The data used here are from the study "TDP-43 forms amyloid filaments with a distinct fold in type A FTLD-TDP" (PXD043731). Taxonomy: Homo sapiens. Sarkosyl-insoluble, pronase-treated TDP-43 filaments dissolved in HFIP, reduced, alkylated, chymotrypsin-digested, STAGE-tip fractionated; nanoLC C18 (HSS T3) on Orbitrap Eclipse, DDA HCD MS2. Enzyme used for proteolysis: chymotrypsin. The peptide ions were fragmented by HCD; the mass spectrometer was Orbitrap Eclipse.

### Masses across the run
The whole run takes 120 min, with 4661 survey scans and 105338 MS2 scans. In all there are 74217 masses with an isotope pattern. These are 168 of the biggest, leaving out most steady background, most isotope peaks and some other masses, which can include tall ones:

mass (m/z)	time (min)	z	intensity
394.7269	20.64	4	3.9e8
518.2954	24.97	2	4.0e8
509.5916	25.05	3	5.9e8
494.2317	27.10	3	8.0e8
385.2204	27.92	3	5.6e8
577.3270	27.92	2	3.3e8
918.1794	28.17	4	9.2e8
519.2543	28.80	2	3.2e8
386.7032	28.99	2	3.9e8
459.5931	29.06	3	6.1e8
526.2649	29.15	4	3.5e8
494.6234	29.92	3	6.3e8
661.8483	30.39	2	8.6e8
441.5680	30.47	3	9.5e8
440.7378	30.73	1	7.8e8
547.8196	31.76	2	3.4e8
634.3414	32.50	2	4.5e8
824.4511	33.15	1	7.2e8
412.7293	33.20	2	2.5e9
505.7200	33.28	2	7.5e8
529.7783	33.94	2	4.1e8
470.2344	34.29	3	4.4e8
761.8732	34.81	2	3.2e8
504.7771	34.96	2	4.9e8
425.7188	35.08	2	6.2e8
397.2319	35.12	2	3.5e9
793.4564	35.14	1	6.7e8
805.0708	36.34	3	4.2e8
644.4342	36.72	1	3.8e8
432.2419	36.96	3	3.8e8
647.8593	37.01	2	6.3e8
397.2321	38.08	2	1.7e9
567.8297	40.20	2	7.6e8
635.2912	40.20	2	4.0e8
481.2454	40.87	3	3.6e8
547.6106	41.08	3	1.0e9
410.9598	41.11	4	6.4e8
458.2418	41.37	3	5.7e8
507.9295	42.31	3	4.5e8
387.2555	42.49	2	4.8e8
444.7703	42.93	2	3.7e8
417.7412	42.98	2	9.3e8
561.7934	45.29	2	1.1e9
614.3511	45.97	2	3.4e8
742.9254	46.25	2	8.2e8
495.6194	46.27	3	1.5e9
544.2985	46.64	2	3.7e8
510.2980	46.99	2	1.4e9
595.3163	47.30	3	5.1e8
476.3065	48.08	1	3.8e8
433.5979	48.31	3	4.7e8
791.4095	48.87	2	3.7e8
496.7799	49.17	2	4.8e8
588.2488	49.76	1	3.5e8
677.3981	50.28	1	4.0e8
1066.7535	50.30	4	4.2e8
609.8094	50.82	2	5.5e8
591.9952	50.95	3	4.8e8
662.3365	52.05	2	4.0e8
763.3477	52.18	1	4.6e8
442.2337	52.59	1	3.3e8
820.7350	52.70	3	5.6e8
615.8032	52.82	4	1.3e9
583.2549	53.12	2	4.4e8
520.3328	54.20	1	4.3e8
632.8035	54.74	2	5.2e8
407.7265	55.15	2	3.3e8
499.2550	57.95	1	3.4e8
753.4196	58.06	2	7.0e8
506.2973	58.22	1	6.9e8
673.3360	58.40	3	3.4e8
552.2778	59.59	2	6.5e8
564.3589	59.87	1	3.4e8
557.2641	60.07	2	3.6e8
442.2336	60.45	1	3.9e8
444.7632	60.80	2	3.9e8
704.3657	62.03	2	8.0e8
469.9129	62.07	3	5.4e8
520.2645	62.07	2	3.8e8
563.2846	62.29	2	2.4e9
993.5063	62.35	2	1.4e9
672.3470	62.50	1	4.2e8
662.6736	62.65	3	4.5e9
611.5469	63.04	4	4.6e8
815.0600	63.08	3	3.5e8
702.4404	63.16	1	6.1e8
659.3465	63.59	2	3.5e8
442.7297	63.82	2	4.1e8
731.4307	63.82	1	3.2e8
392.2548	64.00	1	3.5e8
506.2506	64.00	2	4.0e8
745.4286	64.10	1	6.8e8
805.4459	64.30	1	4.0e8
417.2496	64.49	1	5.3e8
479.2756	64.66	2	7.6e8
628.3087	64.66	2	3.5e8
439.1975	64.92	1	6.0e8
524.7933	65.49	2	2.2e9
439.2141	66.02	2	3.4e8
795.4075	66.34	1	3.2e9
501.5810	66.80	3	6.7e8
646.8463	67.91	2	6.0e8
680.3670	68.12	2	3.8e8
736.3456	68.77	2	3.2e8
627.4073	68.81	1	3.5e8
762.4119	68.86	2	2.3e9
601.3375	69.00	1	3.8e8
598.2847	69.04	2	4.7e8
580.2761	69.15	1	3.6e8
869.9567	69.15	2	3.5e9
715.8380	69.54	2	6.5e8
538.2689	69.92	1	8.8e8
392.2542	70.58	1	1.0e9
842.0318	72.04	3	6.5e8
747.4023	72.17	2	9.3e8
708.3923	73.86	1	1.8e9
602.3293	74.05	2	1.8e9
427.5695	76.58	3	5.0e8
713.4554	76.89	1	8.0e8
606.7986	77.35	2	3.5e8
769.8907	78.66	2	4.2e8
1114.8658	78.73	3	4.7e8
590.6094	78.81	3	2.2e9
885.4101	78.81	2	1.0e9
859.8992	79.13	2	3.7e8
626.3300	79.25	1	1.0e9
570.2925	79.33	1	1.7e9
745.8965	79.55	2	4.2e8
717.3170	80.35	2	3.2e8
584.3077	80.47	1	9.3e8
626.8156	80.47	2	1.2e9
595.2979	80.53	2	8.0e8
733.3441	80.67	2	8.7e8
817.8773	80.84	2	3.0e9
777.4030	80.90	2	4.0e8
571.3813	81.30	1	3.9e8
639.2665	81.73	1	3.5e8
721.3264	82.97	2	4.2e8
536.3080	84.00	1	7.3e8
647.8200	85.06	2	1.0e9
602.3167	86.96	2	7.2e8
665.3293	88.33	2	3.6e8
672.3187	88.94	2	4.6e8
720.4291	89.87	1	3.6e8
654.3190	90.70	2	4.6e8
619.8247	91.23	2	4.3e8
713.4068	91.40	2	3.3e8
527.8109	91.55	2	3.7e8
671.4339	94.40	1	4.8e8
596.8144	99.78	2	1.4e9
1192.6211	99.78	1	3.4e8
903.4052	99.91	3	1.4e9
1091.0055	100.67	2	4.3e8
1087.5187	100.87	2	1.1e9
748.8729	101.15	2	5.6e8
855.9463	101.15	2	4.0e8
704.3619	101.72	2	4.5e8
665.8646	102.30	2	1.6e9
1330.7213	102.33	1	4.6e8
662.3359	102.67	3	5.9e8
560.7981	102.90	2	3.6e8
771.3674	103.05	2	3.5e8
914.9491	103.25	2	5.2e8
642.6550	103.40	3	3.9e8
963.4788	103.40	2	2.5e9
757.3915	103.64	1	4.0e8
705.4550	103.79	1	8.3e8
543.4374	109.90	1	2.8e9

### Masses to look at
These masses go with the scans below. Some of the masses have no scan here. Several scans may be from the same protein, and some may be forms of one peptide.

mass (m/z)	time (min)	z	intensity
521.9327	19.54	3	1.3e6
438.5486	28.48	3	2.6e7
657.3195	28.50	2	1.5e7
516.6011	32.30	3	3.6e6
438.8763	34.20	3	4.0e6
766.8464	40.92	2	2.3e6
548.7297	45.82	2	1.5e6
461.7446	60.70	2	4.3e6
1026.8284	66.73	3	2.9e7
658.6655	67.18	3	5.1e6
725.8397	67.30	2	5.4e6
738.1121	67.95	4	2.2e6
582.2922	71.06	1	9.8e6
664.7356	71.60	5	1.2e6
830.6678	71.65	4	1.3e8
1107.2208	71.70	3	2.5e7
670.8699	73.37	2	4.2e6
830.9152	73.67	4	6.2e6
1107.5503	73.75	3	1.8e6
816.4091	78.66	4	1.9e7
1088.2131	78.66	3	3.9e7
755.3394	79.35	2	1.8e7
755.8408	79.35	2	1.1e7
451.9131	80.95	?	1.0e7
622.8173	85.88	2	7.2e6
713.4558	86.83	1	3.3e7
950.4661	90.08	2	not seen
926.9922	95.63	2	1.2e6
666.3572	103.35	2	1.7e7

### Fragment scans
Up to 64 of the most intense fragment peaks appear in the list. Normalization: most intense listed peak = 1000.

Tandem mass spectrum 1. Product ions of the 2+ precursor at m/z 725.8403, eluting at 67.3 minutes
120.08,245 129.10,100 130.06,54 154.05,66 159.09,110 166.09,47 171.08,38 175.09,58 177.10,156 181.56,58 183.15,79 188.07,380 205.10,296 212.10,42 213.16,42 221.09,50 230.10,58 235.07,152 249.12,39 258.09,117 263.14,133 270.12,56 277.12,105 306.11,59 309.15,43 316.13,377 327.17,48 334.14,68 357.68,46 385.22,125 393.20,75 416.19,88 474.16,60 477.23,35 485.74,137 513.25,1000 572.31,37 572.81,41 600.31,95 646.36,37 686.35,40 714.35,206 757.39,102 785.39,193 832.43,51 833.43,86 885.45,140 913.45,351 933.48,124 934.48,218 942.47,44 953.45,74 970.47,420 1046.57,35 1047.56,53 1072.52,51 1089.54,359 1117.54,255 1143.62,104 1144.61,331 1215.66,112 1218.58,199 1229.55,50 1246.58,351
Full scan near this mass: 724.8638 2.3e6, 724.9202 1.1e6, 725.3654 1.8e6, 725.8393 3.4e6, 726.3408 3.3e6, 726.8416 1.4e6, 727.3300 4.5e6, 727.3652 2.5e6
Top hit: RLDSQNAQGFEW - high
Peak labels: 970.47 b9; 316.13 y2-H2O; 1089.54 a10; 1246.58 b11; 913.45 b8; 205.10 y1; 1117.54 b10; 120.08 immonium F; 714.35 b6; 1218.58 a11; 785.39 b7; 885.45 a8; 485.74 b9²⁺; 385.22 b3; 159.09 immonium W; 757.39 a7; 600.31 b5; 393.20 b7²⁺; 953.45 b9-NH3; 334.14 y2; 1229.55 b11-NH3; 357.68 b6²⁺; 686.35 a6; 477.23 b9-NH3²⁺

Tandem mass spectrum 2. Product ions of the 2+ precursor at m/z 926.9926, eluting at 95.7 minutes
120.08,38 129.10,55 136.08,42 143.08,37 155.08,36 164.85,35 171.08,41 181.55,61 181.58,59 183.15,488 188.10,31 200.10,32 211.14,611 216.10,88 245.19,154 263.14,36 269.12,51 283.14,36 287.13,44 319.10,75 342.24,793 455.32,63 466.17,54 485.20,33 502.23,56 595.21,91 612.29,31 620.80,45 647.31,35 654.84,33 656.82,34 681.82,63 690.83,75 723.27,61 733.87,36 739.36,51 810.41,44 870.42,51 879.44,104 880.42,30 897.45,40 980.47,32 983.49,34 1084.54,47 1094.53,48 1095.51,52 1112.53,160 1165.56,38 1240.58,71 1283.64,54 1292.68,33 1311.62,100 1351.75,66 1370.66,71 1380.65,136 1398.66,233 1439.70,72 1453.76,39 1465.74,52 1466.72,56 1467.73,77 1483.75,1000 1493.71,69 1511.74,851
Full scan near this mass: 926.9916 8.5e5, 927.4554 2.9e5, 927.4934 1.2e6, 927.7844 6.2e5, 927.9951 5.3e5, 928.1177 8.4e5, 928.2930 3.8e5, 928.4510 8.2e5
Top hit: TNANTPDRLQ(+0.98)QASLPLL - high
Peak labels: 1483.75 a14; 1511.74 b14; 342.24 y3; 211.14 int LP; 183.15 int LP-CO; 1398.66 b13; 1112.53 b10; 245.19 y2; 1380.65 b13-H2O; 1311.62 b12; 216.10 b2; 690.83 b13-H2O²⁺; 1240.58 b11; 1370.66 a13; 1493.71 b14-H2O; 1351.75 y12; 455.32 y4; 502.23 b5; 1283.64 a12; 1095.51 b10-NH3; 269.12 b3-H2O; 870.42 b8; 1094.53 b10-H2O; 1084.54 a10; 620.80 b11²⁺; 287.13 b3; 647.31 b12-H2O²⁺; 983.49 b9; 485.20 b5-NH3; 200.10 int QA; 188.10 a2; 612.29 b11-NH3²⁺

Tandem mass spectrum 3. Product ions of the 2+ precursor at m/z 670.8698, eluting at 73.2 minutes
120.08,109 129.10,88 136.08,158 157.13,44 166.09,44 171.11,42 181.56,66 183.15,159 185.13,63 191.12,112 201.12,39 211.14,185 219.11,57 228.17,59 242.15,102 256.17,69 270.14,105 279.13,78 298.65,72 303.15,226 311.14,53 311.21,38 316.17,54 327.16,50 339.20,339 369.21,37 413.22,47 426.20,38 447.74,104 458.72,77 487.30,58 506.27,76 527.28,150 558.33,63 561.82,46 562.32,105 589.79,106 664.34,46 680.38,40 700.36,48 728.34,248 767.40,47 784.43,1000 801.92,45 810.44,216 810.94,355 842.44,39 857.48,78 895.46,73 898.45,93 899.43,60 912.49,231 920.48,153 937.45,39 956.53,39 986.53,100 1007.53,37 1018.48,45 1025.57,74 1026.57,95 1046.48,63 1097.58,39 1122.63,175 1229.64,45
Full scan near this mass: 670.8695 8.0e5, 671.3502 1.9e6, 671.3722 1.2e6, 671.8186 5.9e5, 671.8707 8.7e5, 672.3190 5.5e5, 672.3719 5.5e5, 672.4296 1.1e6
Top hit: AFPLQPEAQRAL - high
Peak labels: 784.43 y7; 339.20 int PLQ; 912.49 y8; 1122.63 y10; 191.12 a2; 120.08 immonium F; 447.74 y8-H2O²⁺; 1026.57 y9+i; 1025.57 y9; 895.46 y8-NH3; 558.33 y5; 185.13 y2-H2O; 487.30 y4; 219.11 b2; 316.17 b3; 767.40 y7-NH3; 561.82 y10²⁺

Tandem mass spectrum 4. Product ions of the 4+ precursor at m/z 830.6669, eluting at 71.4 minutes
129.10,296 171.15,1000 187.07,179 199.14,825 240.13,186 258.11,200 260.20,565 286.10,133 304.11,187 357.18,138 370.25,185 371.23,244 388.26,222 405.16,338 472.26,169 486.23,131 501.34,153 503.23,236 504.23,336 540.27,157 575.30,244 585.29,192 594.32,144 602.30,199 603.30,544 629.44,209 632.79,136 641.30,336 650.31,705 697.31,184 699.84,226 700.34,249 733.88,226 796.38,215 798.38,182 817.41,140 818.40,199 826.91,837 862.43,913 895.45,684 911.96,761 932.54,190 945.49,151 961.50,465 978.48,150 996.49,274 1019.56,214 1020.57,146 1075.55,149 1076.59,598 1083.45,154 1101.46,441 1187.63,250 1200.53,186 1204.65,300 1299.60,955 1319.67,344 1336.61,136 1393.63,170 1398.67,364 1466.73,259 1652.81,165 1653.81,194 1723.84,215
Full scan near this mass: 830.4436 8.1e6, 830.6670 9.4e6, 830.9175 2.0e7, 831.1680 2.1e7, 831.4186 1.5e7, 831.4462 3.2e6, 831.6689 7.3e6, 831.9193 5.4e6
Top hit: VVTAAHC(+57.02)GVTTSDVVVAGEFDQGSSSEKIQKL - high
Peak labels: 171.15 a2; 1299.60 b13; 862.43 y16²⁺; 826.91 y15²⁺; 199.14 b2; 911.96 y17²⁺; 650.31 b13²⁺; 895.45 b9; 1076.59 y10; 260.20 y2; 961.50 y18²⁺; 1398.67 b14; 1319.67 y12; 405.16 int TTSD; 641.30 b13-H2O²⁺; 1204.65 y11; 996.49 b10; 1466.73 y13; 1187.63 y11-NH3; 700.34 b14²⁺+i; 371.23 b4; 699.84 b14²⁺; 733.88 y13²⁺; 388.26 y3; 796.38 b8; 1723.84 y16; 629.44 y5; 258.11 int AGE; 818.40 y15-NH3²⁺; 1653.81 y15+i; 932.54 y8; 304.11 int TSD; 370.25 y3-H2O; 187.07 int GE; 1652.81 y15; 540.27 b11-H2O²⁺; 501.34 y4; 978.48 b10-H2O; 594.32 y11-NH3²⁺; 357.18 int VAGE; 286.10 int TSD-H2O

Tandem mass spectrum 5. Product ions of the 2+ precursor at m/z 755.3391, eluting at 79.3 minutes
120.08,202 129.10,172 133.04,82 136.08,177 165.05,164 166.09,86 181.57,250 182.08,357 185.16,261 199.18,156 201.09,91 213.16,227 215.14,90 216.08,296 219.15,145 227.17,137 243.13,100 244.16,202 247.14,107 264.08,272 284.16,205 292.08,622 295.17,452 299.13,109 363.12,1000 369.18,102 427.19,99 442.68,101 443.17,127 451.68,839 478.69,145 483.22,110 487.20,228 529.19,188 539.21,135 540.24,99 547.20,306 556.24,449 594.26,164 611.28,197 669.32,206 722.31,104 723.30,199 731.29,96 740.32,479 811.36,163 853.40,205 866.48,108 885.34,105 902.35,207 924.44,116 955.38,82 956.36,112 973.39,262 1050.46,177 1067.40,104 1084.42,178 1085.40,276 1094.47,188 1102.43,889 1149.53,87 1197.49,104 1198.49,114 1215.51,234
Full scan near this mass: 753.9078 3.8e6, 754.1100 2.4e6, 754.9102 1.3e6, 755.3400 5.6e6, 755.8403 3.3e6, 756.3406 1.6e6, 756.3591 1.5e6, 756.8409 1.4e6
Top hit: C(+57.02)MAPSPSNGAELLY - high
Peak labels: 363.12 b3; 1102.43 b11; 292.08 b2; 295.17 y2; 556.24 int PSNGAE; 182.08 y1; 547.20 b5; 1085.40 b11-NH3; 264.08 a2; 973.39 b10; 1215.51 b12; 902.35 b9; 529.19 b5-H2O; 1084.42 b11-H2O; 136.08 immonium Y; 199.18 int LL-CO; 227.17 int LL; 1198.49 b12-NH3; 956.36 b10-NH3; 483.22 int PSPSN; 299.13 int PSN; 369.18 int PSPS; 243.13 int EL; 427.19 int PSNGA; 540.24 int PSPSNG; 731.29 b7; 201.09 int AE; 215.14 int EL-CO; 133.04 a1; 955.38 b10-H2O

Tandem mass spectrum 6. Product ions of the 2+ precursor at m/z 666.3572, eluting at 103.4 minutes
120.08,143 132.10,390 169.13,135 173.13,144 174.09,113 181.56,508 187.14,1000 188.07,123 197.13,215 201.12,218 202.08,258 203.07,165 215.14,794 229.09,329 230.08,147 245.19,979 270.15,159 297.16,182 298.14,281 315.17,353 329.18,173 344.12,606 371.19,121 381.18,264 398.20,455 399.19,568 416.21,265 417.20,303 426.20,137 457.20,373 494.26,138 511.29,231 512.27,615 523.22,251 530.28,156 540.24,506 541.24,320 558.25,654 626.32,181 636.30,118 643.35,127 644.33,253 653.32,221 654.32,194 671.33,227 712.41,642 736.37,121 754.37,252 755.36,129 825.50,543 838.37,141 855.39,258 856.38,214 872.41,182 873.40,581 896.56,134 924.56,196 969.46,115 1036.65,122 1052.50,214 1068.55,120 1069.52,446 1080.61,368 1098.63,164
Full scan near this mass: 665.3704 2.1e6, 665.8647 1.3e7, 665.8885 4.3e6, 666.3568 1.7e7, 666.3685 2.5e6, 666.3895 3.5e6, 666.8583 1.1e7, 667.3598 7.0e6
Top hit: NSLTIN(+0.98)NDITLL - low; NSLTINN(+0.98)DITLL - very low
Too few site-determining ions to place the modification firmly.
Peak labels for the leading candidate: 245.19 y2; 512.27 b5-NH3; 873.40 b8; 399.19 b4-NH3; 398.20 b4-H2O; 1069.52 b10-H2O; 132.10 y1; 315.17 b3; 298.14 b3-NH3; 416.21 b4; 855.39 b8-H2O; 202.08 b2; 644.33 b6; 511.29 b5-H2O; 856.38 b8-NH3; 297.16 b3-H2O; 626.32 b6-H2O; 969.46 b9-NH3; 174.09 a2

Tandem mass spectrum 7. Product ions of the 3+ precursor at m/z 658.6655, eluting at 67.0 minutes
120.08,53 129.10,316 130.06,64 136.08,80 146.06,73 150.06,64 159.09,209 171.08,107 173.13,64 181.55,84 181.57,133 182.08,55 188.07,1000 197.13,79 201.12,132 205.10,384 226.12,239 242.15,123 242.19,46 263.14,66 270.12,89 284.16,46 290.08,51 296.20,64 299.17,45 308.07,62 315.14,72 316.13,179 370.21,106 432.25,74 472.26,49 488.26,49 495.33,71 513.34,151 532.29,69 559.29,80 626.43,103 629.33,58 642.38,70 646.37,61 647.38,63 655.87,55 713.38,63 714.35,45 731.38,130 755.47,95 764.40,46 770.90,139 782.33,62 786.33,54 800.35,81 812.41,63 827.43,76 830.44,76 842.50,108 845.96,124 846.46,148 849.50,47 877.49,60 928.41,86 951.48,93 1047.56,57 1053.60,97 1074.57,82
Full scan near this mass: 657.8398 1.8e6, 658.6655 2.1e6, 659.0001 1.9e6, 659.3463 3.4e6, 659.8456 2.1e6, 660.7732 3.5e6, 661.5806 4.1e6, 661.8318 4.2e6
Top hit: ISIKAIESPNKEDDTQW - high
Peak labels: 205.10 y1; 159.09 immonium W; 316.13 y2-NH3; 513.34 b5; 770.90 b14²⁺; 201.12 b2; 842.50 b8; 626.43 b6; 1053.60 b10; 755.47 b7; 315.14 y2-H2O; 495.33 b5-H2O; 173.13 a2; 296.20 b3-H2O; 812.41 b15-H2O²⁺; 713.38 b13²⁺; 655.87 b12²⁺

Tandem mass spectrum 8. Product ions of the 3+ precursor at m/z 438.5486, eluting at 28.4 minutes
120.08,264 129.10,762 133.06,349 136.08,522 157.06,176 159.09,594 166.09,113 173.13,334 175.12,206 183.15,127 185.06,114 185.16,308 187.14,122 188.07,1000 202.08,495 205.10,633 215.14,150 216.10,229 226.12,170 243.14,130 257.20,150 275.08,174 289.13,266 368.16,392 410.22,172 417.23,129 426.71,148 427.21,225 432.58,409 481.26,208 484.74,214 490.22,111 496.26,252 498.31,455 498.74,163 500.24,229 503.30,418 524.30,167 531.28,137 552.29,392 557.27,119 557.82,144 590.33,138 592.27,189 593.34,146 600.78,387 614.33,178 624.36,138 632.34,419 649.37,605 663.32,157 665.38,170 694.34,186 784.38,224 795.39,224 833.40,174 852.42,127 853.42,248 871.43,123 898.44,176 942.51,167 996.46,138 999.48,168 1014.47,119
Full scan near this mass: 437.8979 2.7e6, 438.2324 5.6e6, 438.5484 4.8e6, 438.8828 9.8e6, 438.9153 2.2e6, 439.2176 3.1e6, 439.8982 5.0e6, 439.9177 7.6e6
Top hit: LSNTNC(+57.02)KKYW - high
Peak labels: 205.10 y1; 159.09 immonium W; 136.08 immonium Y; 368.16 y2; 600.78 y9²⁺; 173.13 a2; 496.26 y3; 500.24 y7²⁺; 784.38 y5; 592.27 y9-NH3²⁺; 898.44 y6; 999.48 y7; 624.36 y4; 531.28 int NC(+57.02)KK; 417.23 int C(+57.02)KK; 557.27 y8²⁺

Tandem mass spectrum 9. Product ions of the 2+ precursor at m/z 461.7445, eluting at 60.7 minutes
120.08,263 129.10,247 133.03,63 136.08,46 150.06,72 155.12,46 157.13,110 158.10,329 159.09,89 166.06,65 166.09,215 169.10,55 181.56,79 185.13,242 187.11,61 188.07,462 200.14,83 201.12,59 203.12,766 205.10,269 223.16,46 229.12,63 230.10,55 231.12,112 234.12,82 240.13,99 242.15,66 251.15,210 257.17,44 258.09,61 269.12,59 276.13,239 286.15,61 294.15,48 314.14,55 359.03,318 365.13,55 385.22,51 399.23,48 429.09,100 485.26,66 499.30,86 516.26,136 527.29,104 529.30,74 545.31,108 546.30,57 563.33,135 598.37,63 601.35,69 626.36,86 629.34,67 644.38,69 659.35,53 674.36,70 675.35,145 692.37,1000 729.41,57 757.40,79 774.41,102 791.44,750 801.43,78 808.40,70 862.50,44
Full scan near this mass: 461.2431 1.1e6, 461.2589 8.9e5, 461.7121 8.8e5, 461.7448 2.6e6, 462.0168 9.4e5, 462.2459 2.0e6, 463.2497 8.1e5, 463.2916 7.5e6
Top hit: MVERIQF - high
Peak labels: 692.37 y5; 203.12 a2; 791.44 y6; 120.08 immonium F; 276.13 y2-H2O; 166.09 y1; 675.35 y5-NH3; 516.26 b4; 563.33 y4; 231.12 b2; 527.29 int ERIQ; 774.41 y6-NH3; 757.40 b6; 674.36 y5-H2O; 601.35 a5; 629.34 b5; 242.15 int IQ; 229.12 int VE; 286.15 int ER; 201.12 int VE-CO; 729.41 a6; 546.30 y4-NH3; 385.22 int VER; 399.23 int ERI; 294.15 y2

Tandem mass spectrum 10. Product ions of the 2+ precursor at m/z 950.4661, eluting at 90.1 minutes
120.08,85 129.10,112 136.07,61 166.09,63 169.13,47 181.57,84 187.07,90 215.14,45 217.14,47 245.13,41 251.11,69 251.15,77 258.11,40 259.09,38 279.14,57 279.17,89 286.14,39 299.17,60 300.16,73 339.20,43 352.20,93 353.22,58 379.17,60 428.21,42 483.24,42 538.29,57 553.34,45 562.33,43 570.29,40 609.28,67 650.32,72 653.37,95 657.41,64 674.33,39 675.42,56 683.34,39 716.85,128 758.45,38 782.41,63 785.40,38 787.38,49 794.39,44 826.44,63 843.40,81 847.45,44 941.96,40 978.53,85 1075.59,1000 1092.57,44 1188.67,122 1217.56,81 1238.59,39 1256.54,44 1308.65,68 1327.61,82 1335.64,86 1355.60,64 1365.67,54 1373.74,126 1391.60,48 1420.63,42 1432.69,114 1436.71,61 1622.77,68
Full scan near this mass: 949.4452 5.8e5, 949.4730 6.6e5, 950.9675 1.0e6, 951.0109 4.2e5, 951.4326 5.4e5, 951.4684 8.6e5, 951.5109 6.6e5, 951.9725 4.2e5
Top hit: (+42.01)-AHQTGIHATEELKEFF - fairly high
Peak labels: 120.08 immonium F; 1217.56 b11; 650.32 b6; 251.11 b2; 609.28 b11²⁺; 166.09 y1; 379.17 b3; 787.38 b7; 794.39 b14²⁺; 570.29 y4; 941.96 p-NH3²⁺

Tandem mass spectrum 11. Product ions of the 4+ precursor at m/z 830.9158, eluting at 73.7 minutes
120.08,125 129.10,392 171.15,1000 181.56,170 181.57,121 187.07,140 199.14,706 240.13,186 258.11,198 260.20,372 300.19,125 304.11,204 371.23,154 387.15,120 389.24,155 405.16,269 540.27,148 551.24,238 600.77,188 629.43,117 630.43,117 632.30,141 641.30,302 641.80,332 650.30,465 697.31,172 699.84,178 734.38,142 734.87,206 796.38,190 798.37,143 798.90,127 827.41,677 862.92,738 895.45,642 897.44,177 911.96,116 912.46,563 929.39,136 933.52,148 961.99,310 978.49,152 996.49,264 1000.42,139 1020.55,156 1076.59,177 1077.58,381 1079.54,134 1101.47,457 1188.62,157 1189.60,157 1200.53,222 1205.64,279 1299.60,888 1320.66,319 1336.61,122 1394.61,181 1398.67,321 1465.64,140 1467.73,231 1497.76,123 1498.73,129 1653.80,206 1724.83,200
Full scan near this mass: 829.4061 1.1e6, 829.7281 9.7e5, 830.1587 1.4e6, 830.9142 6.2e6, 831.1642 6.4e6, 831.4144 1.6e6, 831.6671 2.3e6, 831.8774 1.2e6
Compared with scan 4, this peptide measures about 1.00 Da heavier. Recurring here: that scan's b8, b9, b10, b13, b13²⁺, b14, b14²⁺ and y2. Shifted by that mass: that scan's y5 to 630.43, y8 to 933.52, y10 to 1077.58, y11 to 1205.64, y12 to 1320.66.
Top hit: VVTAAHC(+57.02)GVTTSDVVVAGEFDQGSSSEKIQ(+0.98)KL - fairly high
Peak labels: 171.15 a2; 1299.60 b13; 862.92 b18²⁺; 199.14 b2; 827.41 y15²⁺; 895.45 b9; 912.46 y17²⁺; 650.30 b13²⁺; 1077.58 y10; 260.20 y2; 641.80 b13-H2O²⁺+i; 1398.67 b14; 1320.66 y12; 961.99 y18²⁺; 641.30 b13-H2O²⁺; 1205.64 y11; 405.16 int TTSD; 996.49 b10; 1467.73 y13; 734.87 y13²⁺+i; 1653.80 y15; 304.11 int TSD; 1724.83 b18; 258.11 int AGE; 796.38 b8; 699.84 b14²⁺; 1188.62 y11-NH3; 1020.55 y9; 389.24 y3; 371.23 b4; 978.49 b10-H2O; 933.52 y8; 540.27 b11-H2O²⁺; 734.38 y13²⁺; 187.07 int GE; 1079.54 b11-H2O; 798.90 b16²⁺; 120.08 immonium F; 300.19 b3; 1497.76 b15; 630.43 y5

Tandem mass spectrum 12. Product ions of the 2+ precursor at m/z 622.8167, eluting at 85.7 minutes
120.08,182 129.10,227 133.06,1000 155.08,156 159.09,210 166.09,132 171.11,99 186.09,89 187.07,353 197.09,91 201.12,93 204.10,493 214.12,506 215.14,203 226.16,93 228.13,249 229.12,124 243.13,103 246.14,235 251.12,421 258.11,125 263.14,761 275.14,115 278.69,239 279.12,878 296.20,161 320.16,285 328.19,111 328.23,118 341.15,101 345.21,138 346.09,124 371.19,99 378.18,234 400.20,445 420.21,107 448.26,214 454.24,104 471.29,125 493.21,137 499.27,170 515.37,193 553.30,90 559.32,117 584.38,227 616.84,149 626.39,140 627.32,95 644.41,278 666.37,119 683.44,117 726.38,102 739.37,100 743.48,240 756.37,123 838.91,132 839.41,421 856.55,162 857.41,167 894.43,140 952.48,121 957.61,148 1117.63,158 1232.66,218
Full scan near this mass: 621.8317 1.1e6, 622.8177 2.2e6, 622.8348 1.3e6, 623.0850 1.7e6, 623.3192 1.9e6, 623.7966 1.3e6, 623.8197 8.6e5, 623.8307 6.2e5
Top hit: VNWVQQ(+0.98)TLAAN - fairly high; VNWVQ(+0.98)QTLAAN - very low
Too few site-determining ions to place the modification firmly.
Peak labels for the leading candidate: 133.06 y1; 214.12 b2; 204.10 y2; 400.20 b3; 839.41 b7-H2O; 187.07 y2-NH3; 159.09 immonium W; 499.27 b4; 857.41 b7; 258.11 y3-NH3; 756.37 b6; 952.48 b8-H2O; 275.14 y3; 371.19 y4-NH3; 627.32 b5; 197.09 b2-NH3; 186.09 y2-H2O

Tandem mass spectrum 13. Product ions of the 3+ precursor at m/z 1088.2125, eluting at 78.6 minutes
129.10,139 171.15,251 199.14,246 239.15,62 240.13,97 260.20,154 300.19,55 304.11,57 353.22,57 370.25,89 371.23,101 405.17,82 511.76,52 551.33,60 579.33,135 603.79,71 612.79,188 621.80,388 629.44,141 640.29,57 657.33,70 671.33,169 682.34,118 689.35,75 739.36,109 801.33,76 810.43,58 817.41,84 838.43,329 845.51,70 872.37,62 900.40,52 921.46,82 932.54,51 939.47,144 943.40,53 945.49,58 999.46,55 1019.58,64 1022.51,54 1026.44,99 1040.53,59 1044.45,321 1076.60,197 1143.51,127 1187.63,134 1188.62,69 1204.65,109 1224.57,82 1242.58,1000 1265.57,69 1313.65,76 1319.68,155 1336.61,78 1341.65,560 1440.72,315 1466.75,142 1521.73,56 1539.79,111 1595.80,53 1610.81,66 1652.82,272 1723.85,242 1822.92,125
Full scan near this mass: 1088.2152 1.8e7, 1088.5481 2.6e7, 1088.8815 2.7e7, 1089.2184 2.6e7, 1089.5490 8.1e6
Relative to scan 4, this peptide measures about 57.02 Da lighter. The peaks in common include scan 4's y5, y8, y10, y11, y12, y13, y15 and y16. Shifted by that mass, divided by the ion's charge: scan 4's b8 to 739.36, b9 to 838.43, b10 to 939.47, b13 to 1242.58, b13²⁺ to 621.80.
Top hit: VVTAAHCGVTTSDVVVAGEFDQGSSSEKIQKL - high
Peak labels: 1242.58 b13; 1341.65 b14; 621.80 b13²⁺; 838.43 b9; 1440.72 b15; 1652.82 y15; 171.15 a2; 199.14 b2; 1723.85 y16; 1076.60 y10; 612.79 b13-H2O²⁺; 671.33 b14²⁺; 1319.68 y12; 260.20 y2; 939.47 b10; 1466.75 y13; 629.44 y5; 579.33 b6; 1187.63 y11-NH3; 1822.92 y17; 682.34 b7; 1539.79 b16; 739.36 b8; 1204.65 y11; 371.23 b4; 370.25 y3-H2O; 1224.57 b13-H2O; 405.17 int TTSD; 921.46 b10-H2O; 1313.65 a14; 845.51 y7; 1610.81 b17; 1019.58 y9; 551.33 a6; 1040.53 b11; 810.43 a9; 304.11 int TSD; 353.22 b4-H2O; 300.19 b3; 1022.51 b11-H2O; 1595.80 y14; 511.76 b11-H2O²⁺; 932.54 y8

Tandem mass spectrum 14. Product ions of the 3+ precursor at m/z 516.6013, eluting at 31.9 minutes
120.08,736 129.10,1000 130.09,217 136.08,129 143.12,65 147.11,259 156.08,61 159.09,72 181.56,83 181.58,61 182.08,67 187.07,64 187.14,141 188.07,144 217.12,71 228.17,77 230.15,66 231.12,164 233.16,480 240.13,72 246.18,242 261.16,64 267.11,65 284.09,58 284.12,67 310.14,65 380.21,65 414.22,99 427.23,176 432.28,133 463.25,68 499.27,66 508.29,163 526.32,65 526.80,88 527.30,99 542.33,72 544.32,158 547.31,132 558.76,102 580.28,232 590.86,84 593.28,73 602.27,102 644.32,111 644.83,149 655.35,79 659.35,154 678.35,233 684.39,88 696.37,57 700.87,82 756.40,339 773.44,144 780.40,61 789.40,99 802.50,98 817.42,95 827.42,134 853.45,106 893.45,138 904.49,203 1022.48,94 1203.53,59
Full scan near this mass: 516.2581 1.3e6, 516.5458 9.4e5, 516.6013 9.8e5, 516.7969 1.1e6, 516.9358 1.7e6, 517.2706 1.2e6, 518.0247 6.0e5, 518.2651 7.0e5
Top hit: FLKHESQMDSVVK - high
Peak labels: 129.10 y1-H2O; 120.08 immonium F; 233.16 a2; 147.11 y1; 246.18 y2; 678.35 y6; 580.28 y10²⁺; 130.09 y1-NH3; 508.29 b4-H2O; 644.83 y11²⁺+i; 893.45 y8; 432.28 y4; 547.31 y5; 644.32 y11²⁺; 558.76 b9²⁺; 602.27 b10²⁺; 1022.48 y9; 700.87 y12²⁺; 655.35 b5; 228.17 y2-H2O; 593.28 b10-H2O²⁺; 267.11 int HE; 526.32 b4; 261.16 b2; 1203.53 b10

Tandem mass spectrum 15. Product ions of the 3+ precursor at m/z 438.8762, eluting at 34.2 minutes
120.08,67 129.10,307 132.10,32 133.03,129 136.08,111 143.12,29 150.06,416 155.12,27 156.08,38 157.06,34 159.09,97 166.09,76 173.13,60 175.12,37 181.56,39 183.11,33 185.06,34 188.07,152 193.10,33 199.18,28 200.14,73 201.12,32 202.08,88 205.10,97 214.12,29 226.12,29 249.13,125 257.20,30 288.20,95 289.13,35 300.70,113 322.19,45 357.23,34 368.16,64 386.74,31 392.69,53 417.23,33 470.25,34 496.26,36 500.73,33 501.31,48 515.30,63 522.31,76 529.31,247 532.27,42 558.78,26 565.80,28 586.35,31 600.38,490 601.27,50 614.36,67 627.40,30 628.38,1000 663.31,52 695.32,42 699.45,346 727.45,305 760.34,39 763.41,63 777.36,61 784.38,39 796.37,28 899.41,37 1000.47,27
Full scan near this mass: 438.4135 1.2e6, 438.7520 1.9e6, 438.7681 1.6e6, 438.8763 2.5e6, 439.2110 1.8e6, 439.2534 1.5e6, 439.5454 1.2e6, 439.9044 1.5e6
Compared with scan 8, this peptide measures about 0.98 Da heavier. Recurring here: scan 8's y1, y2, y3 and y5. Shifted by that mass, divided by the ion's charge: scan 8's y6 to 899.41, y7 to 1000.47, y7²⁺ to 500.73, y9²⁺ to 601.27.
Top hit: LSNTN(+0.98)C(+57.02)KKYW - fairly high
Peak labels: 136.08 immonium Y; 205.10 y1; 159.09 immonium W; 368.16 y2; 173.13 a2; 392.69 y5²⁺; 601.27 y9²⁺; 784.38 y5; 899.41 y6; 496.26 y3; 500.73 y7²⁺; 183.11 b2-H2O; 201.12 b2; 1000.47 y7

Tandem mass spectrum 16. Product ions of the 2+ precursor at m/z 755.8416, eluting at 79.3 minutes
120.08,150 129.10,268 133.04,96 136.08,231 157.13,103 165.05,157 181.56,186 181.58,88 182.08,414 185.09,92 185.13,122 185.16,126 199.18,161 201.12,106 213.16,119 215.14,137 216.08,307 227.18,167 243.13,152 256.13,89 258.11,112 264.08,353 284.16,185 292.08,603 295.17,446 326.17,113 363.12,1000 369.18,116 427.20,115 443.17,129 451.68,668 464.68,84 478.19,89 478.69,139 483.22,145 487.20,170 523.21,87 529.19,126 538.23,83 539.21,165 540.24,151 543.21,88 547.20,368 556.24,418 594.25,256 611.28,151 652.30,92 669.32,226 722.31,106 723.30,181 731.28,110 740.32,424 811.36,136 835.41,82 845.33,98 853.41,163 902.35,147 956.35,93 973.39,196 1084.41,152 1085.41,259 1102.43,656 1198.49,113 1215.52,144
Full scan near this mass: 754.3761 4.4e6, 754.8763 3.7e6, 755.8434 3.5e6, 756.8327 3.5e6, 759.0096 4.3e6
Top hit: C(+57.02)MAPSPSNGAELLY with an M+1 precursor - high
Peak labels: 363.12 b3; 1102.43 b11; 292.08 b2; 295.17 y2; 556.24 int PSNGAE; 182.08 y1; 547.20 b5; 264.08 a2; 1085.41 b11-NH3; 136.08 immonium Y; 973.39 b10; 227.18 int LL; 199.18 int LL-CO; 1084.41 b11-H2O; 243.13 int EL; 540.24 int PSPSNG; 902.35 b9; 483.22 int PSPSN; 1215.52 b12; 215.14 int EL-CO; 529.19 b5-H2O; 369.18 int PSPS; 427.20 int PSNGA; 1198.49 b12-NH3; 258.11 int GAE; 731.28 b7; 845.33 b8; 133.04 a1; 185.09 int PS; 256.13 int APS

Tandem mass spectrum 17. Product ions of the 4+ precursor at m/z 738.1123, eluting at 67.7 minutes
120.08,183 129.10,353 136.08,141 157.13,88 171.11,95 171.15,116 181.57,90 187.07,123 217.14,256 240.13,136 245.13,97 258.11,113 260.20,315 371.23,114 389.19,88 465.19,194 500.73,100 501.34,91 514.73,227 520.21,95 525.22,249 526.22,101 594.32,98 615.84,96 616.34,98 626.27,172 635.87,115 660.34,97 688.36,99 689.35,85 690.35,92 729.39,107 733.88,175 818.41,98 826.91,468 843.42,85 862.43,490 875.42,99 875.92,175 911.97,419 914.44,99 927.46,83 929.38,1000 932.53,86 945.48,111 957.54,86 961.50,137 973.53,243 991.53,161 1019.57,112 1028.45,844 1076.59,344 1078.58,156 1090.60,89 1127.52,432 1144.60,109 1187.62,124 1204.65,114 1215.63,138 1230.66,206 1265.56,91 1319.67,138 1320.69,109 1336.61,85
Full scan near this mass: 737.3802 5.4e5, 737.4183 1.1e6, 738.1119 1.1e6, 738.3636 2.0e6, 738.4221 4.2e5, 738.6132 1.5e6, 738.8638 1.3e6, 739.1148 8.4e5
Against scan 13, this peptide measures about 313.20 Da lighter. Shared peaks include that scan's y2, y9, y10 and y11. Shifted by that mass, divided by the ion's charge: that scan's b9 to 525.22 (b5 here), b10 to 626.27 (b6 here), b13 to 929.38 (b9 here), b13²⁺ to 465.19 (b9²⁺ here), b14 to 1028.45 (b10 here).
Top hit: AHC(+57.02)GVTTSDVVVAGEFDQGSSSEKIQKL - high
Peak labels: 929.38 b9; 1028.45 b10; 862.43 y16²⁺; 826.91 y15²⁺; 1127.52 b11; 911.97 y17²⁺; 1076.59 y10; 260.20 y2; 525.22 b5; 514.73 b10²⁺; 465.19 b9²⁺; 120.08 immonium F; 733.88 y13²⁺; 626.27 b6; 961.50 y18²⁺; 1187.62 y11-NH3; 187.07 int GE; 371.23 y3-NH3; 1204.65 y11; 258.11 int AGE; 1019.57 y9; 914.44 y26³⁺; 594.32 y11-NH3²⁺; 660.34 y12²⁺; 171.11 int VA; 520.21 int EFDQ; 501.34 y4

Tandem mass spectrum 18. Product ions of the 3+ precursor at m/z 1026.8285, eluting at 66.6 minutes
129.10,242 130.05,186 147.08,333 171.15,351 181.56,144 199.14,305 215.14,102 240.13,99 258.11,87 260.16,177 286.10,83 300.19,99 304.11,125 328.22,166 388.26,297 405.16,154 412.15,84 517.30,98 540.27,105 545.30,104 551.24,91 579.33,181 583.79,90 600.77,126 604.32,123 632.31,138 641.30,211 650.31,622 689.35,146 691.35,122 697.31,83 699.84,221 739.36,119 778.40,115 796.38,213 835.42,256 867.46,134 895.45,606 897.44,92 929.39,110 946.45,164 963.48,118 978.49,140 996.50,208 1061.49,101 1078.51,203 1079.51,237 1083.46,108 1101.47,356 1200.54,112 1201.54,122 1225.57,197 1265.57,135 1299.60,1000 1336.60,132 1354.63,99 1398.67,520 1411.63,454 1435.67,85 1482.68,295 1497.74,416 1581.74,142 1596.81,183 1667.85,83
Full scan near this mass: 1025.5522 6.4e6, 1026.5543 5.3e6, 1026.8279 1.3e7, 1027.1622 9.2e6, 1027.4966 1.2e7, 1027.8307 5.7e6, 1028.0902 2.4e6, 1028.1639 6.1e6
Compared with scan 13, the neutral mass is about 184.15 Da lighter. Shared peaks include that scan's b2, b3 and b6. Shifted by that mass: that scan's y9 to 835.42 (y8 here), y14 to 1411.63 (y13 here).
Top hit: VVTAAHC(+57.02)GVTTSDVVVAGEFDQGSSSEKIQ - high
Peak labels: 1299.60 b13; 650.31 b13²⁺; 895.45 b9; 1398.67 b14; 1411.63 y13; 1497.74 b15; 171.15 a2; 147.08 y1; 199.14 b2; 388.26 y3; 1482.68 y14; 835.42 y8; 1079.51 y10+i; 699.84 b14²⁺; 796.38 b8; 641.30 b13-H2O²⁺; 996.50 b10; 1078.51 y10; 1225.57 y11; 130.05 y1-NH3; 1596.81 b16; 579.33 b6; 260.16 y2; 946.45 y9-NH3; 405.16 int TTSD; 1581.74 y15; 978.49 b10-H2O; 867.46 a9; 1336.60 y12-H2O; 304.11 int TSD; 604.32 y5; 739.36 b7; 963.48 y9; 778.40 y7; 540.27 b11-H2O²⁺; 300.19 b3; 1354.63 y12; 517.30 y4; 583.79 b12-H2O²⁺; 258.11 int AGE; 697.31 y13-H2O²⁺; 1667.85 b17; 286.10 int TSD-H2O

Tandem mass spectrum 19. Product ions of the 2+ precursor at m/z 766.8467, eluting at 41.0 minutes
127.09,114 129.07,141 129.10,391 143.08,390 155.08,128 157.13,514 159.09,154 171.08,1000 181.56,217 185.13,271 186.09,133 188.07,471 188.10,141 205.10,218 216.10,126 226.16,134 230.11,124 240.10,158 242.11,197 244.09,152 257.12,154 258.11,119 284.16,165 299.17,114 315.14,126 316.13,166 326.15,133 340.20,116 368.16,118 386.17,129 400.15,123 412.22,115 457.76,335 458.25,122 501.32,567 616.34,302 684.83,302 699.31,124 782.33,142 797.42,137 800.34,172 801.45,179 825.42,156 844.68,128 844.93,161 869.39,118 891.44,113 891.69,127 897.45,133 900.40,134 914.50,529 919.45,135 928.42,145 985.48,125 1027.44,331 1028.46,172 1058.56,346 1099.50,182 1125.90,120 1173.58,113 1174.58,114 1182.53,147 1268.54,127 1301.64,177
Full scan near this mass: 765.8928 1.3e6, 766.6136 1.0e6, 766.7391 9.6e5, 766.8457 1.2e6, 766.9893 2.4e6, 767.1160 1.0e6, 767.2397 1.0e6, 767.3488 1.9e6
Top hit: AIESPNKEDDTQW - medium
Peak labels: 157.13 a2; 185.13 b2; 205.10 y1; 1099.50 b10; 316.13 y2-NH3; 159.09 immonium W; 1182.53 b11-H2O; 315.14 y2-H2O

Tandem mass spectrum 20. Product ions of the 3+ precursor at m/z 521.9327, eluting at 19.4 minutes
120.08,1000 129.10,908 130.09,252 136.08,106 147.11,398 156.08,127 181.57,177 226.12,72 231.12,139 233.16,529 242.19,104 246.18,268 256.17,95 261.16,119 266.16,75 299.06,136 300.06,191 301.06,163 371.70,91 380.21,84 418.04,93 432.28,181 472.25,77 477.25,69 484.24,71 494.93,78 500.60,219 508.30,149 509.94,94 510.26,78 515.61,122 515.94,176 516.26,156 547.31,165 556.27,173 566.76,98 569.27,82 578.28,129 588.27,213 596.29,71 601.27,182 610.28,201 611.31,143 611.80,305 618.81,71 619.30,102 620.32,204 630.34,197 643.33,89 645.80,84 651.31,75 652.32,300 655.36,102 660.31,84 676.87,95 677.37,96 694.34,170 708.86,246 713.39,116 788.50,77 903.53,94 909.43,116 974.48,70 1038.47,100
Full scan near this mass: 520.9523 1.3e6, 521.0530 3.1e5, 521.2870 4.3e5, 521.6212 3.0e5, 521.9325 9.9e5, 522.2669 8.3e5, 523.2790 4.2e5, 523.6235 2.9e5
Against scan 14, this peptide measures about 15.99 Da heavier. The peaks in common include scan 14's b2, b5, y1, y2, y4 and y5. Moved by the same mass, divided by the ion's charge: that scan's b9²⁺ to 566.76, b10²⁺ to 610.28, y6 to 694.34, y8 to 909.43, y9 to 1038.47.
Top hit: FLKHESQM(+15.99)DSVVK - high
Peak labels: 120.08 immonium F; 129.10 y1-H2O; 233.16 a2; 147.11 y1; 652.32 y11²⁺; 246.18 y2; 130.09 y1-NH3; 708.86 y12²⁺; 500.60 p-CH4SO³⁺; 588.27 y10²⁺; 620.32 y11-CH4SO²⁺; 610.28 b10²⁺; 630.34 y6-CH4SO; 601.27 b10-H2O²⁺; 432.28 y4; 556.27 y10-CH4SO²⁺; 694.34 y6; 547.31 y5; 516.26 p-NH3³⁺; 508.30 b4-H2O; 261.16 b2; 909.43 y8; 242.19 int LK; 655.36 b5; 1038.47 y9; 566.76 b9²⁺; 677.37 y12-CH4SO²⁺+i; 676.87 y12-CH4SO²⁺; 371.70 b6²⁺; 266.16 int KH; 974.48 y9-CH4SO

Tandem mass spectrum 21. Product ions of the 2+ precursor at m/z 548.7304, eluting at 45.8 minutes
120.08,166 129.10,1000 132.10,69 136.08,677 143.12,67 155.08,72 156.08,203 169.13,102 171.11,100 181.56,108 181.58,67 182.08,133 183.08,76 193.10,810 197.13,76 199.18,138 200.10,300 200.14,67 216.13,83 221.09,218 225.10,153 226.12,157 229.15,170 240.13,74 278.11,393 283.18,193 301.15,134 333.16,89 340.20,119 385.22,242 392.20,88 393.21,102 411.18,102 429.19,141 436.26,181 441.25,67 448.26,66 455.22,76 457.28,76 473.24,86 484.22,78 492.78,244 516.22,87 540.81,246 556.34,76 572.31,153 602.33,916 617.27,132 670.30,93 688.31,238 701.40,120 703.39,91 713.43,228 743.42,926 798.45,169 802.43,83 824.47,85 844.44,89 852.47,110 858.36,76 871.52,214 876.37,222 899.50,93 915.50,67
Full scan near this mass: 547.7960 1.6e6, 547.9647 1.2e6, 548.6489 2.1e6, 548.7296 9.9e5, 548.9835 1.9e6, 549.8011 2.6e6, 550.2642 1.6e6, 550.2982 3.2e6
Top hit: GYGMATSHSW - high
Peak labels: 193.10 a2; 136.08 immonium Y; 278.11 b3; 688.31 y6; 876.37 y8; 221.09 b2; 429.19 y3; 617.27 y5; 411.18 y3-H2O; 670.30 y6-H2O; 516.22 y4; 858.36 y8-H2O

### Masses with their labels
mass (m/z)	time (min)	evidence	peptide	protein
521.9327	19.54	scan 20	FLKHESQM(+15.99)DSVVK	REEP5
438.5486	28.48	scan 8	LSNTNC(+57.02)KKYW	Chymotrypsinogen A (P00766) of Bos taurus, a contaminant
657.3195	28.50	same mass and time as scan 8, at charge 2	LSNTNC(+57.02)KKYW	Chymotrypsinogen A (P00766) of Bos taurus, a contaminant
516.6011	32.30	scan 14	FLKHESQMDSVVK	REEP5
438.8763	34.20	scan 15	LSNTN(+0.98)C(+57.02)KKYW	Chymotrypsinogen A (P00766) of Bos taurus, a contaminant
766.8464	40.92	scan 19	AIESPNKEDDTQW (uncertain)	REEP5, if the peptide is right
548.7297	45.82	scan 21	GYGMATSHSW	AKAP8L
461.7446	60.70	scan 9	MVERIQF	AKAP8L
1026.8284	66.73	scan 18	VVTAAHC(+57.02)GVTTSDVVVAGEFDQGSSSEKIQ	Chymotrypsinogen A (P00766) of Bos taurus, a contaminant
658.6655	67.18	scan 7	ISIKAIESPNKEDDTQW	REEP5
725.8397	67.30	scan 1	RLDSQNAQGFEW	TWF2
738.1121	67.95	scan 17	AHC(+57.02)GVTTSDVVVAGEFDQGSSSEKIQKL	Chymotrypsinogen A (P00766) of Bos taurus, a contaminant
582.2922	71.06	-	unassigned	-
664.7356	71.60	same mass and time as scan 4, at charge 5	VVTAAHC(+57.02)GVTTSDVVVAGEFDQGSSSEKIQKL	Chymotrypsinogen A (P00766) of Bos taurus, a contaminant
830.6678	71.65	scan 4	VVTAAHC(+57.02)GVTTSDVVVAGEFDQGSSSEKIQKL	Chymotrypsinogen A (P00766) of Bos taurus, a contaminant
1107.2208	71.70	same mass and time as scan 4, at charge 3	VVTAAHC(+57.02)GVTTSDVVVAGEFDQGSSSEKIQKL	Chymotrypsinogen A (P00766) of Bos taurus, a contaminant
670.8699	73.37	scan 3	AFPLQPEAQRAL	TWF2
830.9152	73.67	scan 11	VVTAAHC(+57.02)GVTTSDVVVAGEFDQGSSSEKIQ(+0.98)KL	Chymotrypsinogen A (P00766) of Bos taurus, a contaminant
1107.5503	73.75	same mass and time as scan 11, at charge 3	VVTAAHC(+57.02)GVTTSDVVVAGEFDQGSSSEKIQ(+0.98)KL	Chymotrypsinogen A (P00766) of Bos taurus, a contaminant
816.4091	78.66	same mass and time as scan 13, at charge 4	VVTAAHCGVTTSDVVVAGEFDQGSSSEKIQKL	Chymotrypsinogen A (P00766) of Bos taurus, a contaminant
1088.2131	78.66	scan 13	VVTAAHCGVTTSDVVVAGEFDQGSSSEKIQKL	Chymotrypsinogen A (P00766) of Bos taurus, a contaminant
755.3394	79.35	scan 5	C(+57.02)MAPSPSNGAELLY	REEP5
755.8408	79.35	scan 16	C(+57.02)MAPSPSNGAELLY with an M+1 precursor	REEP5
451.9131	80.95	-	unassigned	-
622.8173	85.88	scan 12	VNWVQQ(+0.98)TLAAN (site uncertain)	Chymotrypsinogen A (P00766) of Bos taurus, a contaminant
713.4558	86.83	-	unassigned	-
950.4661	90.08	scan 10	(+42.01)-AHQTGIHATEELKEFF	TWF2
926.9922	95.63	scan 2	TNANTPDRLQ(+0.98)QASLPLL	Chymotrypsinogen A (P00766) of Bos taurus, a contaminant
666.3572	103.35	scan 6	NSLTIN(+0.98)NDITLL (site uncertain)	Chymotrypsinogen A (P00766) of Bos taurus, a contaminant

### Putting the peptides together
- Scans 1, 3 and 10: 3 peptides of Twinfilin-2 (TWF2, Q6IBS0). These scans cover residues 2-17, 72-83 and 179-190 of its 349 residues.
- Scans 2, 4, 6, 8, 11, 12, 13, 15, 17 and 18: 7 peptides of Chymotrypsinogen A (P00766, Bos taurus), a common contaminant. These scans cover residues 52-83, 95-106, 147-172 and 235-245 of its 245 residues.
- Scans 5, 7, 14, 16 and 20: 3 peptides of Receptor expression-enhancing protein 5 (REEP5, Q00765). These scans cover residues 70-86, 124-137 and 145-157 of its 189 residues. Scan 19 may belong here too.
- Scans 9 and 21: 2 peptides of A-kinase anchor protein 8-like (AKAP8L, Q9ULX6). These scans cover residues 60-69 and 383-389 of its 646 residues.